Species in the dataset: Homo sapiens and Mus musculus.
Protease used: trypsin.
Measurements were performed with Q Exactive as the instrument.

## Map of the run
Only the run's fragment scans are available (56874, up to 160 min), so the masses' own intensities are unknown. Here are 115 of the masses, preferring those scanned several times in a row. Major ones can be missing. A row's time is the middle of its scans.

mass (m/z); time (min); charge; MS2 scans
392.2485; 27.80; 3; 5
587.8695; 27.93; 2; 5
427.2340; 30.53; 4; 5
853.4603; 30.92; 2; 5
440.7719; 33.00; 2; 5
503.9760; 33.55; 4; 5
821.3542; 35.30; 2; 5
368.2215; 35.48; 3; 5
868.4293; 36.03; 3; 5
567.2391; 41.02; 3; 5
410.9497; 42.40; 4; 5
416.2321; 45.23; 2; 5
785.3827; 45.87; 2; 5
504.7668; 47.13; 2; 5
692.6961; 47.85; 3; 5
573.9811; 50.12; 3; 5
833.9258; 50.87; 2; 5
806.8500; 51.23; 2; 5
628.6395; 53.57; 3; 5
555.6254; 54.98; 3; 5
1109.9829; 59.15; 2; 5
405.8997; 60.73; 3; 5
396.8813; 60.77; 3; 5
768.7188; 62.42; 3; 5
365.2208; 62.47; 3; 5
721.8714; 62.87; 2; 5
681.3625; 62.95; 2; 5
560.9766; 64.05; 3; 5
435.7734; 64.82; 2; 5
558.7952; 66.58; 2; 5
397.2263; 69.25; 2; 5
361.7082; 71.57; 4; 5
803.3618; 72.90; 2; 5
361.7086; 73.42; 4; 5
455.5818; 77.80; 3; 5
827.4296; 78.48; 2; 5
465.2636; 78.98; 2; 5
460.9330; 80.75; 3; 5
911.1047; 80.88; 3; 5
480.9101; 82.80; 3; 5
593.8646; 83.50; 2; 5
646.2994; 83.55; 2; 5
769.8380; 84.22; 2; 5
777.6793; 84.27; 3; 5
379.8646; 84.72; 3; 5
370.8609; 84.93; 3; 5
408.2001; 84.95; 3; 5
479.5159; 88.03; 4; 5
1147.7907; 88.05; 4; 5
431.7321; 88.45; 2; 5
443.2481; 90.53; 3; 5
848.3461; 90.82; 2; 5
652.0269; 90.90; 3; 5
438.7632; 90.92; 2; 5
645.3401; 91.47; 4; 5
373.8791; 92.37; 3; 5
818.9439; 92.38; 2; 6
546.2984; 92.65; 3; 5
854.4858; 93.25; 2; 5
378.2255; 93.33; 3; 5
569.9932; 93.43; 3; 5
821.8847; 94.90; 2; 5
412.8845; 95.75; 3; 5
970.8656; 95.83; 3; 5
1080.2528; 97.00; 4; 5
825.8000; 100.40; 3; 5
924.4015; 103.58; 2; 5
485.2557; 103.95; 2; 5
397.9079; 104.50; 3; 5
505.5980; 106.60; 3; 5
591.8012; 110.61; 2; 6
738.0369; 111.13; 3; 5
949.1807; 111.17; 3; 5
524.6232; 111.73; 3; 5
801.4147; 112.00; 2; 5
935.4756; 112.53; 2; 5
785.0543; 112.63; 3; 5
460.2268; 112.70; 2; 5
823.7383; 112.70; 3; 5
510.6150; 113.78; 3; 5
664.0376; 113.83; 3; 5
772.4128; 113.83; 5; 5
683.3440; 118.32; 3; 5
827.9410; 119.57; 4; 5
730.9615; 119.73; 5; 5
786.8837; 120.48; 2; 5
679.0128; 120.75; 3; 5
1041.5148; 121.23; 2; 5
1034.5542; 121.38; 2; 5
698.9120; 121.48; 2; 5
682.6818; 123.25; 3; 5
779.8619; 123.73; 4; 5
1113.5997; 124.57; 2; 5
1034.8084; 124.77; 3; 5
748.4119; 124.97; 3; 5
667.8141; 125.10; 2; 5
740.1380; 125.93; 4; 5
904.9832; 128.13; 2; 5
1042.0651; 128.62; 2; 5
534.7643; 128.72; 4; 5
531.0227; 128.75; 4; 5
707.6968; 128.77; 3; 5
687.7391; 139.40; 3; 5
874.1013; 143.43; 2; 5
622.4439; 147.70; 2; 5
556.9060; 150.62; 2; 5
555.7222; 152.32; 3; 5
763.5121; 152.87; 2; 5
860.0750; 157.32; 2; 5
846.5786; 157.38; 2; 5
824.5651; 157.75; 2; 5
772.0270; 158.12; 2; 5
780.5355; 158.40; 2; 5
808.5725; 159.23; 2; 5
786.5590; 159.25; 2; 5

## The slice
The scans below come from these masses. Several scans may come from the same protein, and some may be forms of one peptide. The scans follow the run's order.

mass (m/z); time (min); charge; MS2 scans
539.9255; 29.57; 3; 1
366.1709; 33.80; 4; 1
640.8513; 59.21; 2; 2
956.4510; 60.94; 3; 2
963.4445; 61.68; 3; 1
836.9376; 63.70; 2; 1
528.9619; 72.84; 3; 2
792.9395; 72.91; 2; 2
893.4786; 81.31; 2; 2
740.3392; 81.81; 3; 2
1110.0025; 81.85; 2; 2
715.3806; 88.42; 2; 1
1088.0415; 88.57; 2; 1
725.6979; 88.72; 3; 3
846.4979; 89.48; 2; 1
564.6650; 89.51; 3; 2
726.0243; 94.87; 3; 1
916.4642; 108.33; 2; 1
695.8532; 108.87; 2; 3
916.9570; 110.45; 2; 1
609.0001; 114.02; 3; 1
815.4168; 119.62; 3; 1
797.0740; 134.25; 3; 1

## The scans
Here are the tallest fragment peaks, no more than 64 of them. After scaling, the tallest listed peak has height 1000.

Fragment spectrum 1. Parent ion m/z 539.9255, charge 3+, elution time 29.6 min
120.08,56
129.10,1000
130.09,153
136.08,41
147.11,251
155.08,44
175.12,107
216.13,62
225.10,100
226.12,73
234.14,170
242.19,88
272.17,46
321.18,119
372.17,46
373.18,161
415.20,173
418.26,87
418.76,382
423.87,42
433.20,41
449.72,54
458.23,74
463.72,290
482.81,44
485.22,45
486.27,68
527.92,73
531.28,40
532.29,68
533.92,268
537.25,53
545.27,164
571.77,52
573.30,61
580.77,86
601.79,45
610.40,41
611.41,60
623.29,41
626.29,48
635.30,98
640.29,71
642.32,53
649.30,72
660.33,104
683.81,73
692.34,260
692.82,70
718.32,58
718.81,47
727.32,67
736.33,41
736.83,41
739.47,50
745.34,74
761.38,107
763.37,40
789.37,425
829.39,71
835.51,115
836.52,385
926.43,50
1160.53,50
Candidate sequences: {"RTDLSSEHFSHSSK": "firm, 99%"}
From: Sperm-associated antigen 5 (SPAG5, Q96R06)
Explained peaks:
- F immonium, 120.08
- y1-H2O, 129.10
- y1-NH3, 130.09
- y1, 147.11
- y2-H2O, 216.13
- internal SH, 225.10
- y2, 234.14
- y3, 321.18
- internal HFS, 372.17
- b3, 373.18
- y7^2, 415.20
- y4, 458.23
- b8^2, 463.72
- b4, 486.27
- prec-H2O^3, 533.92
- b9^2, 537.25
- y5, 545.27
- b10-H2O^2, 571.77
- b5, 573.30
- b10^2, 580.77
- y11^2, 623.29
- b11-H2O^2, 640.29
- b6-H2O, 642.32
- b11^2, 649.30
- b6, 660.33
- b12-H2O^2, 683.81
- y6, 692.34
- b12^2, 692.82
- b13-H2O^2, 727.32
- b13^2, 736.33
- b13^2 M+1, 736.83
- a7, 761.38
- b7, 789.37
- y7, 829.39
- b8, 926.43
- b10, 1160.53

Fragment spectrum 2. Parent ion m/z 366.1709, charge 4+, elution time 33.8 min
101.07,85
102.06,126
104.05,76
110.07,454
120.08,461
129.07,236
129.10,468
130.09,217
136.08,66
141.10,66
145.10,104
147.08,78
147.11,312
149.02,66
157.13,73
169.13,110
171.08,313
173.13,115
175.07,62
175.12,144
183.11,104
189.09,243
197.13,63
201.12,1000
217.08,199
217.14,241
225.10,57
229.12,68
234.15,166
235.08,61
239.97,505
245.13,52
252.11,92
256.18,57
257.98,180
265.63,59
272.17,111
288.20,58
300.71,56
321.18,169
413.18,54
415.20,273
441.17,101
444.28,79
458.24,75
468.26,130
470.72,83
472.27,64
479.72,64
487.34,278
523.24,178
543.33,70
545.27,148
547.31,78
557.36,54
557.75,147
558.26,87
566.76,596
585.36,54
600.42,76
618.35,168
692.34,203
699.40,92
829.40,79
Compared with scan 1, this peptide measures about 156.10 Da lighter. The peaks in common include scan 1's y1, y2, y3, y4, y5, y6, y7 and y7^2. Shifted by that mass: that scan's b3 to 217.08 (b2 here).
Candidate sequences: {"TDLSSEHFSHSSK": "firm, 99%"}
From: Sperm-associated antigen 5 (SPAG5, Q96R06)
Explained peaks:
- E immonium, 102.06
- H immonium, 110.07
- F immonium, 120.08
- y1-H2O, 129.10
- y1-NH3, 130.09
- y1, 147.11
- a2, 189.09
- b2, 217.08
- y2, 234.15
- y3, 321.18
- y7^2, 415.20
- internal SSEH, 441.17
- y4, 458.24
- y8-H2O^2, 470.72
- y8^2, 479.72
- y9^2, 523.24
- y5, 545.27
- y10-H2O^2, 557.75
- y10^2, 566.76
- y6, 692.34
- y7, 829.40

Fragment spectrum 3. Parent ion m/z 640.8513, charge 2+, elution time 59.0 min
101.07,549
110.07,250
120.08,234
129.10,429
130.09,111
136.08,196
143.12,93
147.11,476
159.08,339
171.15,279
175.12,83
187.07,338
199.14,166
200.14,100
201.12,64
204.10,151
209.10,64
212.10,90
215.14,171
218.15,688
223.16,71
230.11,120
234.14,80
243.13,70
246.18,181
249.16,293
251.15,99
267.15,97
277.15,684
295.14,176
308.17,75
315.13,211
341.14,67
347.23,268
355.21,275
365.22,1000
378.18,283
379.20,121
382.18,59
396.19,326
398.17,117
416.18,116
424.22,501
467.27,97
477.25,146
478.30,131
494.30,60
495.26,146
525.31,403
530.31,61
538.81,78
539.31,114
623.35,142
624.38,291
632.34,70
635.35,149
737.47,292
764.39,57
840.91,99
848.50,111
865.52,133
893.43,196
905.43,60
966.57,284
Candidate sequences: {"DAQTQLVGLHAK": "firm, 99%"}
From: Sperm-associated antigen 5 (SPAG5, Q96R06)
Explained peaks:
- Q immonium, 101.07
- H immonium, 110.07
- y1-H2O, 129.10
- y1-NH3, 130.09
- y1, 147.11
- a2, 159.08
- b2, 187.07
- y2-H2O, 200.14
- y2-NH3, 201.12
- y2, 218.15
- internal GLH, 308.17
- b3, 315.13
- y3, 355.21
- b4-H2O, 398.17
- b4, 416.18
- y5, 525.31
- y10-H2O^2, 538.81
- y6, 624.38
- y7, 737.47
- y8-NH3, 848.50
- y8, 865.52
- y9, 966.57

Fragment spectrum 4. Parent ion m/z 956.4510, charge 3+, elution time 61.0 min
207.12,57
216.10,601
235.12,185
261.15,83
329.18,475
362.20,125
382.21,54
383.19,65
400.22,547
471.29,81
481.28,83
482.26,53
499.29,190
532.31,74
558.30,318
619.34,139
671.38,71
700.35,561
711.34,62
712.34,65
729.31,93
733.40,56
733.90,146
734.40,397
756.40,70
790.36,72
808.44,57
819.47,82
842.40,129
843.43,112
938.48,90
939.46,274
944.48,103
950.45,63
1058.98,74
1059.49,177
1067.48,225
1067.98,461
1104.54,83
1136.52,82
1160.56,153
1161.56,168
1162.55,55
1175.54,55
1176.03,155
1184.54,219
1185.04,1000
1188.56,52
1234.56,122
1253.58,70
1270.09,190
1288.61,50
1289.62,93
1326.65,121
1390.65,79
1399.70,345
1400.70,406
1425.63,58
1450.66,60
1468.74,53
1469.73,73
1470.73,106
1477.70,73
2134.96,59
Candidate sequences: {"SQLAVPHPETQ[Deamidated]DSSTQTDTSHSGITNK": "fair, 65%", "SQLAVPHPETQDSSTQ[Deamidated]TDTSHSGITNK": "speculative, 15%"}
From: Sperm-associated antigen 5 (SPAG5, Q96R06)
Explained peaks (top candidate):
- internal PH-CO, 207.12
- b2, 216.10
- internal PH, 235.12
- y2, 261.15
- b3, 329.18
- y3, 362.20
- b4-H2O, 382.21
- b4-NH3, 383.19
- b4, 400.22
- a5, 471.29
- b5-H2O, 481.28
- b5-NH3, 482.26
- b5, 499.29
- y5, 532.31
- y6, 619.34
- b7, 733.40
- y7, 756.40
- b15^2, 790.36
- y8, 843.43
- y9, 944.48
- prec-H2O^3, 950.45
- y20-H2O^2, 1058.98
- y10, 1059.49
- y20^2, 1067.98
- y21^2, 1136.52
- y11, 1160.56
- y11 M+1, 1161.56
- y22-H2O^2, 1176.03
- y22^2, 1185.04
- y23^2, 1234.56
- b24^2, 1253.58
- y24^2, 1270.09
- y12, 1288.61
- y25^2, 1326.65
- y26^2, 1390.65
- y20, 2134.96

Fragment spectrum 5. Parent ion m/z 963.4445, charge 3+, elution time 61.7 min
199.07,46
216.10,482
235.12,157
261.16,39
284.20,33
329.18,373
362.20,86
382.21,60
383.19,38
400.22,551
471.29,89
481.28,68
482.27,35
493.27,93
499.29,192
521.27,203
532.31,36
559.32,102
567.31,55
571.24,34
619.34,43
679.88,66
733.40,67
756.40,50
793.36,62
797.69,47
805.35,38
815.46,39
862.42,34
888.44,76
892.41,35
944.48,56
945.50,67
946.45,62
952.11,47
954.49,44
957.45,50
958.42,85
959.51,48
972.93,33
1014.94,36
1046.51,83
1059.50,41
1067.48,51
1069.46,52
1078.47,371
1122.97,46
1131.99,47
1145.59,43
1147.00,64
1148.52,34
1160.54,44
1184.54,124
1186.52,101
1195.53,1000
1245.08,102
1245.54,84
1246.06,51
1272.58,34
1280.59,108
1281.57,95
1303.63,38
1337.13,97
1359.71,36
Candidate sequences: unassigned

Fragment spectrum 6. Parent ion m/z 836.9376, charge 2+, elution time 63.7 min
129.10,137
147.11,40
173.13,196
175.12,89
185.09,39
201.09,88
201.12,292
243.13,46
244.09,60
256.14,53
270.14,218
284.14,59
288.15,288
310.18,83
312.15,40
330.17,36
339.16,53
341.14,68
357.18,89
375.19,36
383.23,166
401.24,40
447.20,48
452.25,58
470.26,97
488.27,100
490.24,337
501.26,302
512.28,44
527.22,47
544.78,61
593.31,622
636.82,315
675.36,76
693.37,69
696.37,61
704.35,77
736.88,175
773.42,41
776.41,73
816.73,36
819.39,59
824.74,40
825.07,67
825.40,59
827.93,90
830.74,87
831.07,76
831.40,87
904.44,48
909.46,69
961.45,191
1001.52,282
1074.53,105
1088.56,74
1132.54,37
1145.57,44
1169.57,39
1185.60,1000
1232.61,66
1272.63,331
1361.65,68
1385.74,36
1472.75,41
Candidate sequences: {"SLSLSPSPQTGKPSMR": "firm, 99%"}
From: Sperm-associated antigen 5 (SPAG5, Q96R06)
Explained peaks:
- a2, 173.13
- y1, 175.12
- internal SP, 185.09
- b2, 201.12
- b3-H2O, 270.14
- b3, 288.15
- b4-H2O, 383.23
- b4, 401.24
- b5-H2O, 470.26
- b5, 488.27
- y4, 490.24
- y9^2, 501.26
- internal PQTGK, 512.28
- y10^2, 544.78
- y11^2, 593.31
- y12^2, 636.82
- y6, 675.36
- y13^2, 693.37
- y14^2, 736.88
- y7, 776.41
- prec-H2O^2, 827.93
- y9, 1001.52
- y10, 1088.56
- y11, 1185.60
- y12, 1272.63
- y14, 1472.75

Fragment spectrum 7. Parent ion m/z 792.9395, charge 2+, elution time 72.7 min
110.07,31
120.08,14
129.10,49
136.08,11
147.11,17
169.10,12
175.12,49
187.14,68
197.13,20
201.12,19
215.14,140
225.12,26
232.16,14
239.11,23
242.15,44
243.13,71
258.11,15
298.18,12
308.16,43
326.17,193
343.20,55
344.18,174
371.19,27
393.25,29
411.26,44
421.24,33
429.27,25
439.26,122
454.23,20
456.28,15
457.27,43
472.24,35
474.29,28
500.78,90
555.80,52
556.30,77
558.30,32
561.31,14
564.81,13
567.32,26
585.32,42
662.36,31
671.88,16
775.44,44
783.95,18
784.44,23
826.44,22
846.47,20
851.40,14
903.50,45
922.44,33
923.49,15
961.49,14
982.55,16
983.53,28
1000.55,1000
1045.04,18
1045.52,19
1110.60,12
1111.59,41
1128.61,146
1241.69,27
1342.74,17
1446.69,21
Candidate sequences: {"ELTLQPGALTNSGKR": "firm, 99%"}
From: Sperm-associated antigen 5 (SPAG5, Q96R06)
Explained peaks:
- y1, 175.12
- a2, 215.14
- b2-H2O, 225.12
- internal LQ, 242.15
- b2, 243.13
- b3-H2O, 326.17
- internal TLQ, 343.20
- b3, 344.18
- a4, 429.27
- b4-H2O, 439.26
- internal LTLQ, 456.28
- b4, 457.27
- y10^2, 500.78
- y11-H2O^2, 555.80
- y11-NH3^2, 556.30
- y5, 561.31
- y11^2, 564.81
- b5-H2O, 567.32
- b5, 585.32
- y6, 662.36
- y13^2, 671.88
- y7, 775.44
- y9, 903.50
- y10-H2O, 982.55
- y10-NH3, 983.53
- y10, 1000.55
- y11-H2O, 1110.60
- y11-NH3, 1111.59
- y11, 1128.61
- y12, 1241.69
- y13, 1342.74

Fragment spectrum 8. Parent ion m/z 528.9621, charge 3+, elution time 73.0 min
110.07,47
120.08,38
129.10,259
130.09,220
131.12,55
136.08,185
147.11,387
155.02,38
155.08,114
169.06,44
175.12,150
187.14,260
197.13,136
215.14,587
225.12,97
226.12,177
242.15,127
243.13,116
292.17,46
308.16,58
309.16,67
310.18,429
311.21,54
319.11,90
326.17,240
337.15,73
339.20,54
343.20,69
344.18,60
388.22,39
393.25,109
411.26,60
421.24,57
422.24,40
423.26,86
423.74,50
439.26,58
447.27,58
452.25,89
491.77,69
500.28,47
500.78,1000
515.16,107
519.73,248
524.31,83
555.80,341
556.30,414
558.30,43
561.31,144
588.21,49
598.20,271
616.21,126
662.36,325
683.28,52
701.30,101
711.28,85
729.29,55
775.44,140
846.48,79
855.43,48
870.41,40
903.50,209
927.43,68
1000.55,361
Same neutral mass as scan 7, at another charge and at about the same time. Recurring here: scan 7's b3, y1, y5, y6, y7, y9, y10 and y10^2.
Candidate sequences: {"ELTLQPGALTNSGKR": "firm, 99%"}
From: Sperm-associated antigen 5 (SPAG5, Q96R06)
Explained peaks:
- internal PG, 155.08
- y1, 175.12
- a2, 215.14
- b2-H2O, 225.12
- internal QP, 226.12
- internal LQ, 242.15
- b2, 243.13
- b3-H2O, 326.17
- internal LQP, 339.20
- internal TLQ, 343.20
- b3, 344.18
- y7^2, 388.22
- y8^2, 423.74
- b4-H2O, 439.26
- y4, 447.27
- y9^2, 452.25
- y10-H2O^2, 491.77
- y10^2, 500.78
- y11-H2O^2, 555.80
- y11-NH3^2, 556.30
- y5, 561.31
- y6, 662.36
- y7, 775.44
- y8, 846.48
- y9, 903.50
- y10, 1000.55

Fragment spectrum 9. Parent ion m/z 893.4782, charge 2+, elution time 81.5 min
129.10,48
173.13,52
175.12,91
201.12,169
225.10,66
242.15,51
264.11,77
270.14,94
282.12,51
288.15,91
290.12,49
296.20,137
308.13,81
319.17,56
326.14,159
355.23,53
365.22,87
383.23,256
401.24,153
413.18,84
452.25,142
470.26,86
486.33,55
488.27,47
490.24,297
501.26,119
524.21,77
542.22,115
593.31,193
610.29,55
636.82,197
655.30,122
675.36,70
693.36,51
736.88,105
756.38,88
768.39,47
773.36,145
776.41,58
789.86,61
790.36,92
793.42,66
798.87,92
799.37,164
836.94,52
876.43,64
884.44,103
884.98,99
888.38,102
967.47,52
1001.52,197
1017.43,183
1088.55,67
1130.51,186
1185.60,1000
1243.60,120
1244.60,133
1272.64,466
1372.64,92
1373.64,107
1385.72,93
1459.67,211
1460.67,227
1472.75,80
Relative to scan 6, this peptide measures about 113.08 Da heavier. The peaks in common include scan 6's y10, y11, y11^2, y12, y12^2, y13^2, y14 and y14^2. Moved by the same mass: that scan's b3 to 401.24 (b4 here).
Candidate sequences: {"LSLSLSPSPQTGKPSMR": "firm, 99%"}
From: Sperm-associated antigen 5 (SPAG5, Q96R06)
Explained peaks:
- a2, 173.13
- y1, 175.12
- b2, 201.12
- internal SLS-H2O, 270.14
- internal SLS, 288.15
- b3-H2O, 296.20
- b4-H2O, 383.23
- b4, 401.24
- y4, 490.24
- y9^2, 501.26
- y11^2, 593.31
- y12^2, 636.82
- y6, 675.36
- y13^2, 693.36
- y14^2, 736.88
- y7, 776.41
- y15^2, 793.42
- y16^2, 836.94
- y9, 1001.52
- y10, 1088.55
- y11, 1185.60
- y12, 1272.64
- y13, 1385.72
- y14, 1472.75
Another precursor seems to contribute: STHSELLEDYYQSGR, charge 2, m/z 892.91; its peaks: y3 319.17, b3 326.14, b4 413.18, b5 542.22, y5 610.29, b6 655.30, b7 768.39, y6 773.36, y7 888.38, y8 1017.43, y9 1130.51, y10 1243.60, y11 1372.64, y12 1459.67

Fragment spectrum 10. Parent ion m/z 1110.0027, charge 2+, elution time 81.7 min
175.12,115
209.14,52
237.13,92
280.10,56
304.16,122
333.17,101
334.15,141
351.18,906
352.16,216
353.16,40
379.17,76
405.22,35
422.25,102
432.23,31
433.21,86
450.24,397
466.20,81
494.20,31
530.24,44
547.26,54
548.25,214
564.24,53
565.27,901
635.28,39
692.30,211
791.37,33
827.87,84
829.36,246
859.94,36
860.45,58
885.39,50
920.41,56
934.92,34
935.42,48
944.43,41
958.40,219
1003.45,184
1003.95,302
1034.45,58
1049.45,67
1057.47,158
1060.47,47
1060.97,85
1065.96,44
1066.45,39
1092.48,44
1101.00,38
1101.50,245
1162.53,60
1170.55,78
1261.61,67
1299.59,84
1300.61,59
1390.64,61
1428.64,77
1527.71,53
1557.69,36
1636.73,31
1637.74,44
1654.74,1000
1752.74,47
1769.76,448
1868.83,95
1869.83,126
Candidate sequences: {"VNHVDPEEEIVEHGAMEER": "firm, 99%"}
From: Sperm-associated antigen 5 (SPAG5, Q96R06)
Explained peaks:
- y1, 175.12
- internal HV-CO, 209.14
- internal HV, 237.13
- y2, 304.16
- b3-H2O, 333.17
- b3-NH3, 334.15
- b3, 351.18
- internal HVD, 352.16
- a4, 422.25
- b4-H2O, 432.23
- b4, 450.24
- internal NHVD, 466.20
- b5-H2O, 547.26
- b5-NH3, 548.25
- y4, 564.24
- b5, 565.27
- y5, 635.28
- y6, 692.30
- b7, 791.37
- y14^2, 827.87
- y7, 829.36
- y15^2, 885.39
- b8, 920.41
- y16^2, 934.92
- y16^2 M+1, 935.42
- y8, 958.40
- y17^2, 1003.45
- y17^2 M+1, 1003.95
- b9, 1049.45
- y9, 1057.47
- y18^2, 1060.47
- y18^2 M+1, 1060.97
- prec-H2O^2, 1101.00
- prec-NH3^2, 1101.50
- b10, 1162.53
- y10, 1170.55
- b11, 1261.61
- y11, 1299.59
- b12, 1390.64
- y12, 1428.64
- b13, 1527.71
- y13, 1557.69
- y14-H2O, 1636.73
- b15-H2O, 1637.74
- y14, 1654.74
- y15-NH3, 1752.74
- y15, 1769.76
- y16, 1868.83
- y16 M+1, 1869.83

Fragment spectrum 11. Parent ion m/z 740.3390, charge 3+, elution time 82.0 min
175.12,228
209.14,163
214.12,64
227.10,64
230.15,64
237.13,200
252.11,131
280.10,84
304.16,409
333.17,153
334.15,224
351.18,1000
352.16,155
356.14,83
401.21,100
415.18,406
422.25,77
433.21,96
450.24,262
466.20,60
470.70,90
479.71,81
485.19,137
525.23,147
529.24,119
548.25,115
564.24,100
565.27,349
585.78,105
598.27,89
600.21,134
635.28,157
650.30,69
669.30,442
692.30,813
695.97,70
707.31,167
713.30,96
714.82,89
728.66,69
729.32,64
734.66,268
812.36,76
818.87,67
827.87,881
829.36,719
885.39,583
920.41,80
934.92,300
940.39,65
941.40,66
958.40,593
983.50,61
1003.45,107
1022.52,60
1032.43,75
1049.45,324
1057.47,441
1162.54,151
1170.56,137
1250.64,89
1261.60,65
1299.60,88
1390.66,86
The same neutral mass as scan 10, in a different charge state and at about the same time. Shared peaks include scan 10's y8, y9, y10, y11, y14^2, y15^2, y16^2 and y17^2.
Candidate sequences: {"VNHVDPEEEIVEHGAMEER": "firm, 99%"}
From: Sperm-associated antigen 5 (SPAG5, Q96R06)
Explained peaks:
- y1, 175.12
- internal HV-CO, 209.14
- b2, 214.12
- internal PE, 227.10
- internal HV, 237.13
- internal NH, 252.11
- y2, 304.16
- b3-H2O, 333.17
- b3-NH3, 334.15
- b3, 351.18
- internal HVD, 352.16
- internal PEE, 356.14
- y7^2, 415.18
- a4, 422.25
- b4, 450.24
- internal NHVD, 466.20
- y8-H2O^2, 470.70
- y8^2, 479.71
- internal PEEE, 485.19
- b9^2, 525.23
- y9^2, 529.24
- b5-NH3, 548.25
- y4, 564.24
- b5, 565.27
- y10^2, 585.78
- internal PEEEI, 598.27
- y5, 635.28
- y11^2, 650.30
- y17^3, 669.30
- y6, 692.30
- y18^3, 707.31
- y12^2, 714.82
- prec-NH3^3, 734.66
- y14-H2O^2, 818.87
- y14^2, 827.87
- y7, 829.36
- y15^2, 885.39
- b8, 920.41
- y16^2, 934.92
- y8-H2O, 940.39
- y8-H2O M+1, 941.40
- y8, 958.40
- y17^2, 1003.45
- b9-NH3, 1032.43
- b9, 1049.45
- y9, 1057.47
- b10, 1162.54
- y10, 1170.56
- b11, 1261.60
- y11, 1299.60
- b12, 1390.66

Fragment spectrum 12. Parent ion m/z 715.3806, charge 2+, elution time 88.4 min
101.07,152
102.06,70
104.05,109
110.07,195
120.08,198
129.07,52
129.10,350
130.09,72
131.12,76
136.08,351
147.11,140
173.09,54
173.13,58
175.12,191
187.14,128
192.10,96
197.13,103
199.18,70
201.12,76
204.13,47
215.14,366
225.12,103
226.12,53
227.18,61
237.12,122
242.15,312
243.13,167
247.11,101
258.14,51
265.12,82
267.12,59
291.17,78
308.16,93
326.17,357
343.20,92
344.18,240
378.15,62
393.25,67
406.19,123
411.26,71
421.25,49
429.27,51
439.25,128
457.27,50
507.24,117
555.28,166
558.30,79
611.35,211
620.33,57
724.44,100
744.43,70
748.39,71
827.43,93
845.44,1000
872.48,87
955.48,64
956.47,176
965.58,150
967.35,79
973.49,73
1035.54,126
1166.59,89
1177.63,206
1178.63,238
Compared with scan 7, this peptide measures about 155.12 Da lighter. Recurring here: that scan's b2, b3 and b4. Shifted by that mass: that scan's y5 to 406.19 (y4 here), y6 to 507.24 (y5 here), y7 to 620.33 (y6 here), y9 to 748.39 (y8 here), y10 to 845.44 (y9 here).
Candidate sequences: {"ELTLQPGALTN[Deamidated]SGK": "firm, 99%"}
From: Sperm-associated antigen 5 (SPAG5, Q96R06)
Explained peaks:
- Q immonium, 101.07
- a1, 102.06
- internal GA, 129.07
- y1-H2O, 129.10
- y1-NH3, 130.09
- y1, 147.11
- y2, 204.13
- a2, 215.14
- b2-H2O, 225.12
- internal QP, 226.12
- internal LQ, 242.15
- b2, 243.13
- y3, 291.17
- b3-H2O, 326.17
- internal TLQ, 343.20
- b3, 344.18
- y4, 406.19
- a4, 429.27
- b4-H2O, 439.25
- b4, 457.27
- y5, 507.24
- internal PGALTN[Deamidated], 555.28
- y6, 620.33
- y8, 748.39
- y9-H2O, 827.43
- y9, 845.44
- y10-H2O, 955.48
- y10-NH3, 956.47
- y10, 973.49

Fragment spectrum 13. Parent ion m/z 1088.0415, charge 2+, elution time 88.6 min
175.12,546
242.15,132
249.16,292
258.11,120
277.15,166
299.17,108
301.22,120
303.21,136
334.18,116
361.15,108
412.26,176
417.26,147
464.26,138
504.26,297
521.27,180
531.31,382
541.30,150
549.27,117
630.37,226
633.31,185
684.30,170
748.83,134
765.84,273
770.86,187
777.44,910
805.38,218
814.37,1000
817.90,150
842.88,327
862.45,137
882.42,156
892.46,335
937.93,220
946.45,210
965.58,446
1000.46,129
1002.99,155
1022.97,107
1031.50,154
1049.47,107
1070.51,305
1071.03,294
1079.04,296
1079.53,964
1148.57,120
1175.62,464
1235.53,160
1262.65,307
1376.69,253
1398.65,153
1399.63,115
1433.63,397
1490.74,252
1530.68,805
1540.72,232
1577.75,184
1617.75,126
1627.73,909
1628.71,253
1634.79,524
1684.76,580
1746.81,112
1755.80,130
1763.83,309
Candidate sequences: {"LGLQEGSNNSSPVDFVNNKR": "firm, 99%"}
From: Sperm-associated antigen 5 (SPAG5, Q96R06)
Explained peaks:
- y1, 175.12
- internal LQ, 242.15
- internal QE, 258.11
- internal GLQ, 299.17
- y2, 303.21
- b4, 412.26
- y3, 417.26
- y4, 531.31
- b5, 541.30
- y5, 630.37
- y6, 777.44
- y15^2, 817.90
- y16^2, 882.42
- y7, 892.46
- y17-NH3^2, 937.93
- y17^2, 946.45
- b10, 1000.46
- y18^2, 1002.99
- y19^2, 1031.50
- prec-H2O^2, 1079.04
- prec-NH3^2, 1079.53
- y10, 1175.62
- y11, 1262.65
- y12, 1376.69
- b14, 1398.65
- y13, 1490.74
- y14, 1577.75
- y15-NH3, 1617.75
- y15, 1634.79
- y16-NH3, 1746.81
- y16, 1763.83

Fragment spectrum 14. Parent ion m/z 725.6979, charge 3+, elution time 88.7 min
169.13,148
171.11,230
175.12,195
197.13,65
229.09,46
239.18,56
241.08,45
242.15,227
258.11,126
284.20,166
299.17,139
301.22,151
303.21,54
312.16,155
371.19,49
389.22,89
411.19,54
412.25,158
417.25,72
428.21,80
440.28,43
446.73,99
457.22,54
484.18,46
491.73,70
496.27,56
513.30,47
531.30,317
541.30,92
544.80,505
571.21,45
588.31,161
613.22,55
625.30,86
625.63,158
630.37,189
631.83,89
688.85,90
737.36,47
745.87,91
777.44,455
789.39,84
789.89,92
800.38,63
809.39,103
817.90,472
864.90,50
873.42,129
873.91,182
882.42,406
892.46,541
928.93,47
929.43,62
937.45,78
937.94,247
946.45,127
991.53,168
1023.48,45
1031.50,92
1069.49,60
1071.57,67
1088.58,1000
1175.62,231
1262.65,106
The same neutral mass as scan 13, in a different charge state and at about the same time. The peaks in common include scan 13's y6, y7, y10, y11, y15^2, y16^2, y17^2 and y19^2.
Candidate sequences: {"LGLQEGSNNSSPVDFVNNKR": "firm, 99%"}
From: Sperm-associated antigen 5 (SPAG5, Q96R06)
Explained peaks:
- internal PV-CO, 169.13
- b2, 171.11
- y1, 175.12
- internal PV, 197.13
- internal NN, 229.09
- internal LQ, 242.15
- internal QE, 258.11
- b3, 284.20
- internal GLQ, 299.17
- y2, 303.21
- internal PVD, 312.16
- internal LQE, 371.19
- y6^2, 389.22
- b4, 412.25
- y3, 417.25
- internal GLQE, 428.21
- y7^2, 446.73
- y8^2, 496.27
- a5, 513.30
- y4, 531.30
- b5, 541.30
- y9^2, 544.80
- y10^2, 588.31
- y5, 630.37
- y11^2, 631.83
- y12^2, 688.85
- y13-NH3^2, 737.36
- y13^2, 745.87
- y6, 777.44
- y14^2, 789.39
- y14^2 M+1, 789.89
- y15-NH3^2, 809.39
- y15^2, 817.90
- y16-H2O^2, 873.42
- y16-NH3^2, 873.91
- y16^2, 882.42
- y7, 892.46
- y17-H2O^2, 937.45
- y17-NH3^2, 937.94
- y17^2, 946.45
- y8, 991.53
- y19^2, 1031.50
- b11-H2O, 1069.49
- y9, 1088.58
- y10, 1175.62
- y11, 1262.65

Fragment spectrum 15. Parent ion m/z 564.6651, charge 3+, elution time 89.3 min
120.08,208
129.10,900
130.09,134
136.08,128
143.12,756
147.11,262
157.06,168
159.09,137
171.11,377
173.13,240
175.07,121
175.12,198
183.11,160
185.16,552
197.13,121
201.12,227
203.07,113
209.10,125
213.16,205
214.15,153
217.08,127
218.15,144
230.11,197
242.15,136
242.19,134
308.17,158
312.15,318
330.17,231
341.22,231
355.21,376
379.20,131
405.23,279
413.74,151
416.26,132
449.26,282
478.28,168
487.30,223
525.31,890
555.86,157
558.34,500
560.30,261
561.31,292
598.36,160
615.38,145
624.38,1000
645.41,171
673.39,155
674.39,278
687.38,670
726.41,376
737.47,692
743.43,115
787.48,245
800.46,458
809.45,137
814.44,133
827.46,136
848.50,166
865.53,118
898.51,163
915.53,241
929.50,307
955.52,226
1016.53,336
Against scan 3, this peptide measures about 411.29 Da heavier. Recurring here: scan 3's y1, y2, y3, y5, y6, y7 and y8. Moved by the same mass: scan 3's b2 to 598.36 (b6 here), b3 to 726.41 (b7 here), b4 to 827.46 (b8 here).
Candidate sequences: {"GLLKDAQTQLVGLHAK": "firm, 99%"}
From: Sperm-associated antigen 5 (SPAG5, Q96R06)
Explained peaks:
- y1-H2O, 129.10
- y1-NH3, 130.09
- a2, 143.12
- y1, 147.11
- b2, 171.11
- y2-NH3, 201.12
- y2, 218.15
- internal QLV, 341.22
- y3, 355.21
- b8-H2O^2, 405.23
- y5, 525.31
- b6, 598.36
- y6, 624.38
- b7, 726.41
- y7, 737.47
- b8-H2O, 809.45
- b8, 827.46
- y8-NH3, 848.50
- y8, 865.53
- b9, 955.52
Another precursor seems to contribute: LSELEAALQR, charge 2, m/z 565.31; its peaks: y1 175.12, b3 330.17, y3 416.26, y4 487.30, y5 558.34, y6 687.38, y7 800.46, y8 929.50, y9 1016.53

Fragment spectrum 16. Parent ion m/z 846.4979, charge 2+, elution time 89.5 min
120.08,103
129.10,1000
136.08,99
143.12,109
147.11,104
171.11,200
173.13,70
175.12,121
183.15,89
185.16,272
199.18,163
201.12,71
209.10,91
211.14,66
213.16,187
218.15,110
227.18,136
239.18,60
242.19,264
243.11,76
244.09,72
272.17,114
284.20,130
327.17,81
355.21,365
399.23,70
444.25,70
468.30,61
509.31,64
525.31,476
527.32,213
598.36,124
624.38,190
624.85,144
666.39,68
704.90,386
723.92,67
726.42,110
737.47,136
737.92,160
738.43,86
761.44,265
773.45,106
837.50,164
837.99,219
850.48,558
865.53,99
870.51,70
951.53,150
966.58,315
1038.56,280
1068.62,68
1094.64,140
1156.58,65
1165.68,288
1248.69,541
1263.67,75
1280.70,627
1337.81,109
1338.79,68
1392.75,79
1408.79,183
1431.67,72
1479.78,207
The same neutral mass as scan 15, in a different charge state and at about the same time. The peaks in common include that scan's b7, y1, y2, y3, y5, y6, y7 and y8.
Candidate sequences: {"GLLKDAQTQLVGLHAK": "firm, 99%"}
From: Sperm-associated antigen 5 (SPAG5, Q96R06)
Explained peaks:
- y1-H2O, 129.10
- a2, 143.12
- y1, 147.11
- b2, 171.11
- internal LV-CO, 185.16
- internal LL-CO, 199.18
- y2-NH3, 201.12
- internal HA, 209.10
- internal LV, 213.16
- y2, 218.15
- internal LL, 227.18
- internal LK, 242.19
- b3, 284.20
- y3, 355.21
- y4, 468.30
- b5-H2O, 509.31
- y5, 525.31
- b5, 527.32
- b6, 598.36
- y6, 624.38
- y13^2, 704.90
- b7, 726.42
- y7, 737.47
- b14^2, 737.92
- y14^2, 761.44
- b15^2, 773.45
- y8, 865.53
- y9, 966.58
- y10, 1094.64
- y11, 1165.68
- y12-NH3, 1263.67
- y12, 1280.70
- y13, 1408.79

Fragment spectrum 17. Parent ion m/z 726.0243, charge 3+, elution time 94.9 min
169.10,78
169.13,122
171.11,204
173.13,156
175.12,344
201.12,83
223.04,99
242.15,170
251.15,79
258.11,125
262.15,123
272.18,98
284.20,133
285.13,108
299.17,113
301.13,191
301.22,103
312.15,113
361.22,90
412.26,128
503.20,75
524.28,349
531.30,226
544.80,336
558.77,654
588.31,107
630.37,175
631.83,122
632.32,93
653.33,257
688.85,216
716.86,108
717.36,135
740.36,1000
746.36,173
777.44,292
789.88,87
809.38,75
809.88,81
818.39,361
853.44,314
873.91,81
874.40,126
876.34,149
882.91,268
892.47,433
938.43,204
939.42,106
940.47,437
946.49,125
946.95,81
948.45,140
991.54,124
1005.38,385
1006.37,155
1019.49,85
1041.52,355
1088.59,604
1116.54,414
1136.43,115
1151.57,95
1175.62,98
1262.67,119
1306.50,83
Compared with scan 14, the neutral mass is about 0.98 Da heavier. Shared peaks include that scan's y7, y8, y9, y9^2, y10, y10^2, y11^2 and y12^2. Shifted by that mass, divided by the ion's charge: scan 14's y13^2 to 746.36, y14^2 to 789.88, y15^2 to 818.39, y16^2 to 882.91, y17^2 to 946.95.
Candidate sequences: {"LGLQEGSN[Deamidated]NSSPVDFVNNKR": "good, 90%", "LGLQEGSNN[Deamidated]SSPVDFVNNKR": "speculative, 10%"}
From: Sperm-associated antigen 5 (SPAG5, Q96R06)
Explained peaks (top candidate):
- b2, 171.11
- y1, 175.12
- internal LQ, 242.15
- internal QE, 258.11
- b3, 284.20
- internal GLQ, 299.17
- internal PVD, 312.15
- b4, 412.26
- y4, 531.30
- y9^2, 544.80
- y10^2, 588.31
- y5, 630.37
- y11^2, 631.83
- y12^2, 688.85
- y13^2, 746.36
- y6, 777.44
- y14^2, 789.88
- y15-H2O^2, 809.38
- y15-NH3^2, 809.88
- y15^2, 818.39
- y16-H2O^2, 873.91
- y16-NH3^2, 874.40
- y16^2, 882.91
- y7, 892.47
- y17-NH3^2, 938.43
- y17^2, 946.95
- y8, 991.54
- y9, 1088.59
- y10, 1175.62

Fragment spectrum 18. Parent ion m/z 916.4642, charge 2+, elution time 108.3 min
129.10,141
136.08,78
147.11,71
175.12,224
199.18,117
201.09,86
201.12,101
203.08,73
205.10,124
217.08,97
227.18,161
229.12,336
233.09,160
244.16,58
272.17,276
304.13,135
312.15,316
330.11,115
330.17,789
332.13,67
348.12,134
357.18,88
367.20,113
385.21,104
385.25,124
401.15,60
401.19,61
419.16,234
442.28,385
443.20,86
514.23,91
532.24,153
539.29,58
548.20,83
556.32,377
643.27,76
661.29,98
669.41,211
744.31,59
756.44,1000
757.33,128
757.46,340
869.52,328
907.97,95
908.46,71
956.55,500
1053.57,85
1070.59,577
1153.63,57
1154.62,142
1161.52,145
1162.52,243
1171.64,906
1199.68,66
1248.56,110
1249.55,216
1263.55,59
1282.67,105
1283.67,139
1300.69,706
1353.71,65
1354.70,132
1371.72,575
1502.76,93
Candidate sequences: {"LDTMAETNSISLNGPLR": "firm, 99%"}
From: Sperm-associated antigen 5 (SPAG5, Q96R06)
Explained peaks:
- y1, 175.12
- internal AE, 201.09
- a2, 201.12
- internal MA, 203.08
- internal TM-CO, 205.10
- internal DT, 217.08
- b2, 229.12
- internal TM, 233.09
- internal TMA, 304.13
- b3-H2O, 312.15
- internal DTM-H2O, 330.11
- b3, 330.17
- internal MAE, 332.13
- internal DTM, 348.12
- y3, 385.25
- internal DTMA, 419.16
- y4, 442.28
- b4-H2O, 443.20
- b5-H2O, 514.23
- b5, 532.24
- y5-NH3, 539.29
- y5, 556.32
- b6-H2O, 643.27
- b6, 661.29
- y6, 669.41
- y7, 756.44
- y8, 869.52
- y9, 956.55
- y10-NH3, 1053.57
- y10, 1070.59
- y11-H2O, 1153.63
- y11-NH3, 1154.62
- y11, 1171.64
- y12-H2O, 1282.67
- y12-NH3, 1283.67
- y12, 1300.69
- y13-H2O, 1353.71
- y13-NH3, 1354.70
- y13, 1371.72
- y14, 1502.76

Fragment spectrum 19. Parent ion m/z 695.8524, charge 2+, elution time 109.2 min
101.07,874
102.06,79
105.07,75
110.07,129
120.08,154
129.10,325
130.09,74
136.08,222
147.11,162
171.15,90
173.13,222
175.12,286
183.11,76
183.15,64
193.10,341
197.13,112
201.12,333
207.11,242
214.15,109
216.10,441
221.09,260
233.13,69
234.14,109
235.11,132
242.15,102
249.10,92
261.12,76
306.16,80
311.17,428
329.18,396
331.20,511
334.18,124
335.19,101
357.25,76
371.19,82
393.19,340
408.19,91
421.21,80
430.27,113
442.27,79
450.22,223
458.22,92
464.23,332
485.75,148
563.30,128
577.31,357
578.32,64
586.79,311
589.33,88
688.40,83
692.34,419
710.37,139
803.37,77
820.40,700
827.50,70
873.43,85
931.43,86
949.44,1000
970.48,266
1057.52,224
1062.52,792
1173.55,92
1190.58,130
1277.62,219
Candidate sequences: {"ISQLEQDLASMR": "firm, 99%"}
From: Sperm-associated antigen 5 (SPAG5, Q96R06)
Explained peaks:
- Q immonium, 101.07
- E immonium, 102.06
- a2, 173.13
- y1, 175.12
- b2-H2O, 183.11
- b2, 201.12
- internal QL-CO, 214.15
- internal SQ, 216.10
- internal QL, 242.15
- y2, 306.16
- b3-H2O, 311.17
- b3, 329.18
- internal QLE, 371.19
- y3, 393.19
- b4, 442.27
- internal SQLE, 458.22
- y4, 464.23
- y5, 577.31
- y10-H2O^2, 586.79
- y6, 692.34
- y7-NH3, 803.37
- y7, 820.40
- y8-H2O, 931.43
- y8, 949.44
- y9, 1062.52
- y10-NH3, 1173.55
- y10, 1190.58
- y11, 1277.62

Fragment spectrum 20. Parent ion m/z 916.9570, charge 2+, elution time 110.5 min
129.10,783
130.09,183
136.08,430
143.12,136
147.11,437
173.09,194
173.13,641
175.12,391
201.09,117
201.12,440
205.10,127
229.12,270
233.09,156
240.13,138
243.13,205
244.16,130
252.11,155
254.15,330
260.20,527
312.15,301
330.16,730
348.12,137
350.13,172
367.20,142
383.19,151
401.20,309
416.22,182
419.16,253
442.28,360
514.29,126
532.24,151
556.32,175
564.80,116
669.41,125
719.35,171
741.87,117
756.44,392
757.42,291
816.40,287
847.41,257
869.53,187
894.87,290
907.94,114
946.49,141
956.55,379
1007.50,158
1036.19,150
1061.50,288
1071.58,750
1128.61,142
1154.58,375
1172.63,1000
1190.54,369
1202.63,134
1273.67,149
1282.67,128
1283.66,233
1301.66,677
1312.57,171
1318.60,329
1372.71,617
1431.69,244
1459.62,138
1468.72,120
Against scan 18, the neutral mass is about 0.99 Da heavier. Shared peaks include scan 18's b5, y1, y4, y5, y6, y7, y8 and y9. Shifted by that mass: that scan's y10 to 1071.58, y11 to 1172.63, y12 to 1301.66, y13 to 1372.71.
Candidate sequences: {"LDTMAETN[Deamidated]SISLNGPLR": "firm, 99%"}
From: Sperm-associated antigen 5 (SPAG5, Q96R06)
Explained peaks:
- internal AE-CO, 173.09
- y1, 175.12
- internal AE, 201.09
- a2, 201.12
- internal TM-CO, 205.10
- b2, 229.12
- internal TM, 233.09
- b3-H2O, 312.15
- b3, 330.16
- internal DTM, 348.12
- internal DTMA, 419.16
- y4, 442.28
- b5, 532.24
- y5, 556.32
- y6, 669.41
- y7, 756.44
- y8, 869.53
- prec-H2O^2, 907.94
- y9, 956.55
- y10, 1071.58
- y11, 1172.63
- y12-H2O, 1283.66
- y12, 1301.66
- y13, 1372.71

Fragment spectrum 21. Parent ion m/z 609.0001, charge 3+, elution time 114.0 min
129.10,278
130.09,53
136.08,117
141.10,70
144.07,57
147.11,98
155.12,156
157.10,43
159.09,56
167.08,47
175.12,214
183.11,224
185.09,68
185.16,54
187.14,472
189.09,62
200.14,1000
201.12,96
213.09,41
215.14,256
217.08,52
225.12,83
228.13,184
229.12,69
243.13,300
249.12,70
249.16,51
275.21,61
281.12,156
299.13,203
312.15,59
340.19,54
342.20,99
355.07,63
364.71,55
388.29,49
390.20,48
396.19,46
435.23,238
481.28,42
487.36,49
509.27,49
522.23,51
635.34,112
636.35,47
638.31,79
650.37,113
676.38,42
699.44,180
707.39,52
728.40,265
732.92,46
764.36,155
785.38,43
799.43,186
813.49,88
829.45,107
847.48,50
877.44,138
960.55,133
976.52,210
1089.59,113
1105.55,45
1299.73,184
Candidate sequences: {"NLPSNPLEFNPDVLKK": "firm, 99%"}
From: Isoform 6 of Extended synaptotagmin-2 (ESYT2, A0FGR8-6)
Explained peaks:
- y1-H2O, 129.10
- y1-NH3, 130.09
- y1, 147.11
- a2, 200.14
- b2, 228.13
- y2, 275.21
- internal PSN-H2O, 281.12
- internal PSN, 299.13
- internal PDV, 312.15
- internal PLE, 340.19
- y3, 388.29
- internal LEF, 390.20
- internal PSNP, 396.19
- y4, 487.36
- internal PSNPL, 509.27
- internal PSNPLE, 638.31
- y11^2, 650.37
- y6, 699.44
- y12^2, 707.39
- y14^2, 799.43
- y8, 960.55
- y9, 1089.59
- y11, 1299.73
Another precursor seems to contribute: IEVIEIMTDR, charge 2, m/z 609.82; its peaks: y1 175.12, b2 243.13, b3 342.20, y4 522.23, y6 764.36, y7 877.44, y8 976.52, y9 1105.55

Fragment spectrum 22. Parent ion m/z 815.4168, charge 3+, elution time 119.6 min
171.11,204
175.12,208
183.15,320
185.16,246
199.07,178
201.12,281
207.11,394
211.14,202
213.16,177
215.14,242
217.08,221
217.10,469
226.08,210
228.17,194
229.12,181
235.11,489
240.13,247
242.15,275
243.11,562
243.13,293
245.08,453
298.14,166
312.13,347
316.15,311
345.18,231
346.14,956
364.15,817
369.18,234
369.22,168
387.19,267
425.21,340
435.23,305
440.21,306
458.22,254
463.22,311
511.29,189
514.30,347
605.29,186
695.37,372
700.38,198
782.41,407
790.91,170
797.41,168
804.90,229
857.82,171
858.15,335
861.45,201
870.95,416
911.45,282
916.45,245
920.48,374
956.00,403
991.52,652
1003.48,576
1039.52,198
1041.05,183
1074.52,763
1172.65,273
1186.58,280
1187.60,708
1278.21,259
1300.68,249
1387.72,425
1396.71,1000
Candidate sequences: {"FSEVAAVSEKPIFQESPSHLLE": "firm, 99%"}
From: Sperm-associated antigen 5 (SPAG5, Q96R06)
Explained peaks:
- internal VA, 171.11
- internal PI-CO, 183.15
- internal SE-H2O, 199.07
- internal EV-CO, 201.12
- a2, 207.11
- internal PI, 211.14
- internal SE, 217.08
- b2-H2O, 217.10
- internal EV, 229.12
- b2, 235.11
- internal VAA, 242.15
- y2-H2O, 243.13
- internal SEV-H2O, 298.14
- internal SEV, 316.15
- internal SEK, 345.18
- b3-H2O, 346.14
- b3, 364.15
- internal SEVA, 387.19
- b4, 463.22
- y4, 511.29
- b6, 605.29
- y6, 695.37
- y7, 782.41
- y15^2, 870.95
- y8, 911.45
- y16^2, 920.48
- y17^2, 956.00
- y18^2, 991.52
- y9, 1039.52
- y19^2, 1041.05
- y10, 1186.58
- b13-H2O, 1387.72
- y12, 1396.71

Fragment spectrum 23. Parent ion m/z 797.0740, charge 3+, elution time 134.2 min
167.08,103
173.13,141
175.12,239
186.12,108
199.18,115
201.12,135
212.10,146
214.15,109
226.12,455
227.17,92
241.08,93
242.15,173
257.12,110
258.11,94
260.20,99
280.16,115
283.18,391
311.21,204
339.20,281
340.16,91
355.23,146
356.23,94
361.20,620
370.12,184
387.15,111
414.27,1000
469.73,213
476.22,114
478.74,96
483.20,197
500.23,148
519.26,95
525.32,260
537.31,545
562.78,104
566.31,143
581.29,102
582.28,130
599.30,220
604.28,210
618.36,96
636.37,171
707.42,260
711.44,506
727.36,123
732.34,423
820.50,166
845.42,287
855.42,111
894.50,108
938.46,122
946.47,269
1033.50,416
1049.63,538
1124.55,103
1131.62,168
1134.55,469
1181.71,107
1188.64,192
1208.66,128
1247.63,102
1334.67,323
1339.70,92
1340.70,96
Candidate sequences: {"QEELVQQTVSLTSTLQQDWR": "firm, 99%"}
From: Sperm-associated antigen 5 (SPAG5, Q96R06)
Explained peaks:
- y1, 175.12
- b2-NH3, 241.08
- b2, 258.11
- y2, 361.20
- b3-NH3, 370.12
- b3, 387.15
- y3, 476.22
- b4-NH3, 483.20
- b4, 500.23
- b5-H2O, 581.29
- b5-NH3, 582.28
- b5, 599.30
- y4, 604.28
- b6, 727.36
- y5, 732.34
- y6, 845.42
- b7, 855.42
- b8-H2O, 938.46
- y7, 946.47
- y8, 1033.50
- b10-H2O, 1124.55
- y9, 1134.55
- y10, 1247.63
- y11, 1334.67
Another precursor seems to contribute: QILLGPNTGLSGGMPGALPSLPGKI, charge 3, m/z 796.78; its peaks: b2 242.15, y2 260.20, b3 355.23, y4 414.27, y7 711.44, b9 894.50, y11 1049.63, b13 1208.66, b14 1339.70

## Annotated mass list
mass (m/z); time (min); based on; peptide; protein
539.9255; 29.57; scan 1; RTDLSSEHFSHSSK; SPAG5
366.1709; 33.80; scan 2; TDLSSEHFSHSSK; SPAG5
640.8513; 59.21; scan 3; DAQTQLVGLHAK; SPAG5
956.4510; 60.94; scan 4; SQLAVPHPETQ[Deamidated]DSSTQTDTSHSGITNK (site uncertain); SPAG5
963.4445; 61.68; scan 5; no label; -
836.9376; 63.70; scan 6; SLSLSPSPQTGKPSMR; SPAG5
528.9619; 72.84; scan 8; ELTLQPGALTNSGKR; SPAG5
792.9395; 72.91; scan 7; ELTLQPGALTNSGKR; SPAG5
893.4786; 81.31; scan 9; LSLSLSPSPQTGKPSMR; SPAG5
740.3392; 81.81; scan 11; VNHVDPEEEIVEHGAMEER; SPAG5
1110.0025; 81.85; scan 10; VNHVDPEEEIVEHGAMEER; SPAG5
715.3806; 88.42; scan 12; ELTLQPGALTN[Deamidated]SGK; SPAG5
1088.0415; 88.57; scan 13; LGLQEGSNNSSPVDFVNNKR; SPAG5
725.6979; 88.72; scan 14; LGLQEGSNNSSPVDFVNNKR; SPAG5
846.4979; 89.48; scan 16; GLLKDAQTQLVGLHAK; SPAG5
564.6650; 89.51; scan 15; GLLKDAQTQLVGLHAK; SPAG5
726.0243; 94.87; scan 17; LGLQEGSN[Deamidated]NSSPVDFVNNKR (site uncertain); SPAG5
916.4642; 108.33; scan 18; LDTMAETNSISLNGPLR; SPAG5
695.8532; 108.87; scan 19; ISQLEQDLASMR; SPAG5
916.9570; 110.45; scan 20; LDTMAETN[Deamidated]SISLNGPLR; SPAG5
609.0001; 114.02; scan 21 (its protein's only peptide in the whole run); NLPSNPLEFNPDVLKK; ESYT2 (rests on one peptide)
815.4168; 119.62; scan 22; FSEVAAVSEKPIFQESPSHLLE; SPAG5
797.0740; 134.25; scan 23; QEELVQQTVSLTSTLQQDWR; SPAG5

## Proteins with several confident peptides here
- Scans 1, 2, 3, 4, 6, 7, 8, 9, 10, 11, 12, 13, 14, 15, 16, 17, 18, 19, 20, 22 and 23: 15 peptides of Sperm-associated antigen 5 (SPAG5, Q96R06). These scans cover residues 7-23, 28-42, 56-88, 149-165, 182-203, 260-278, 457-483, 596-607 and 611-646 of its 1193 residues.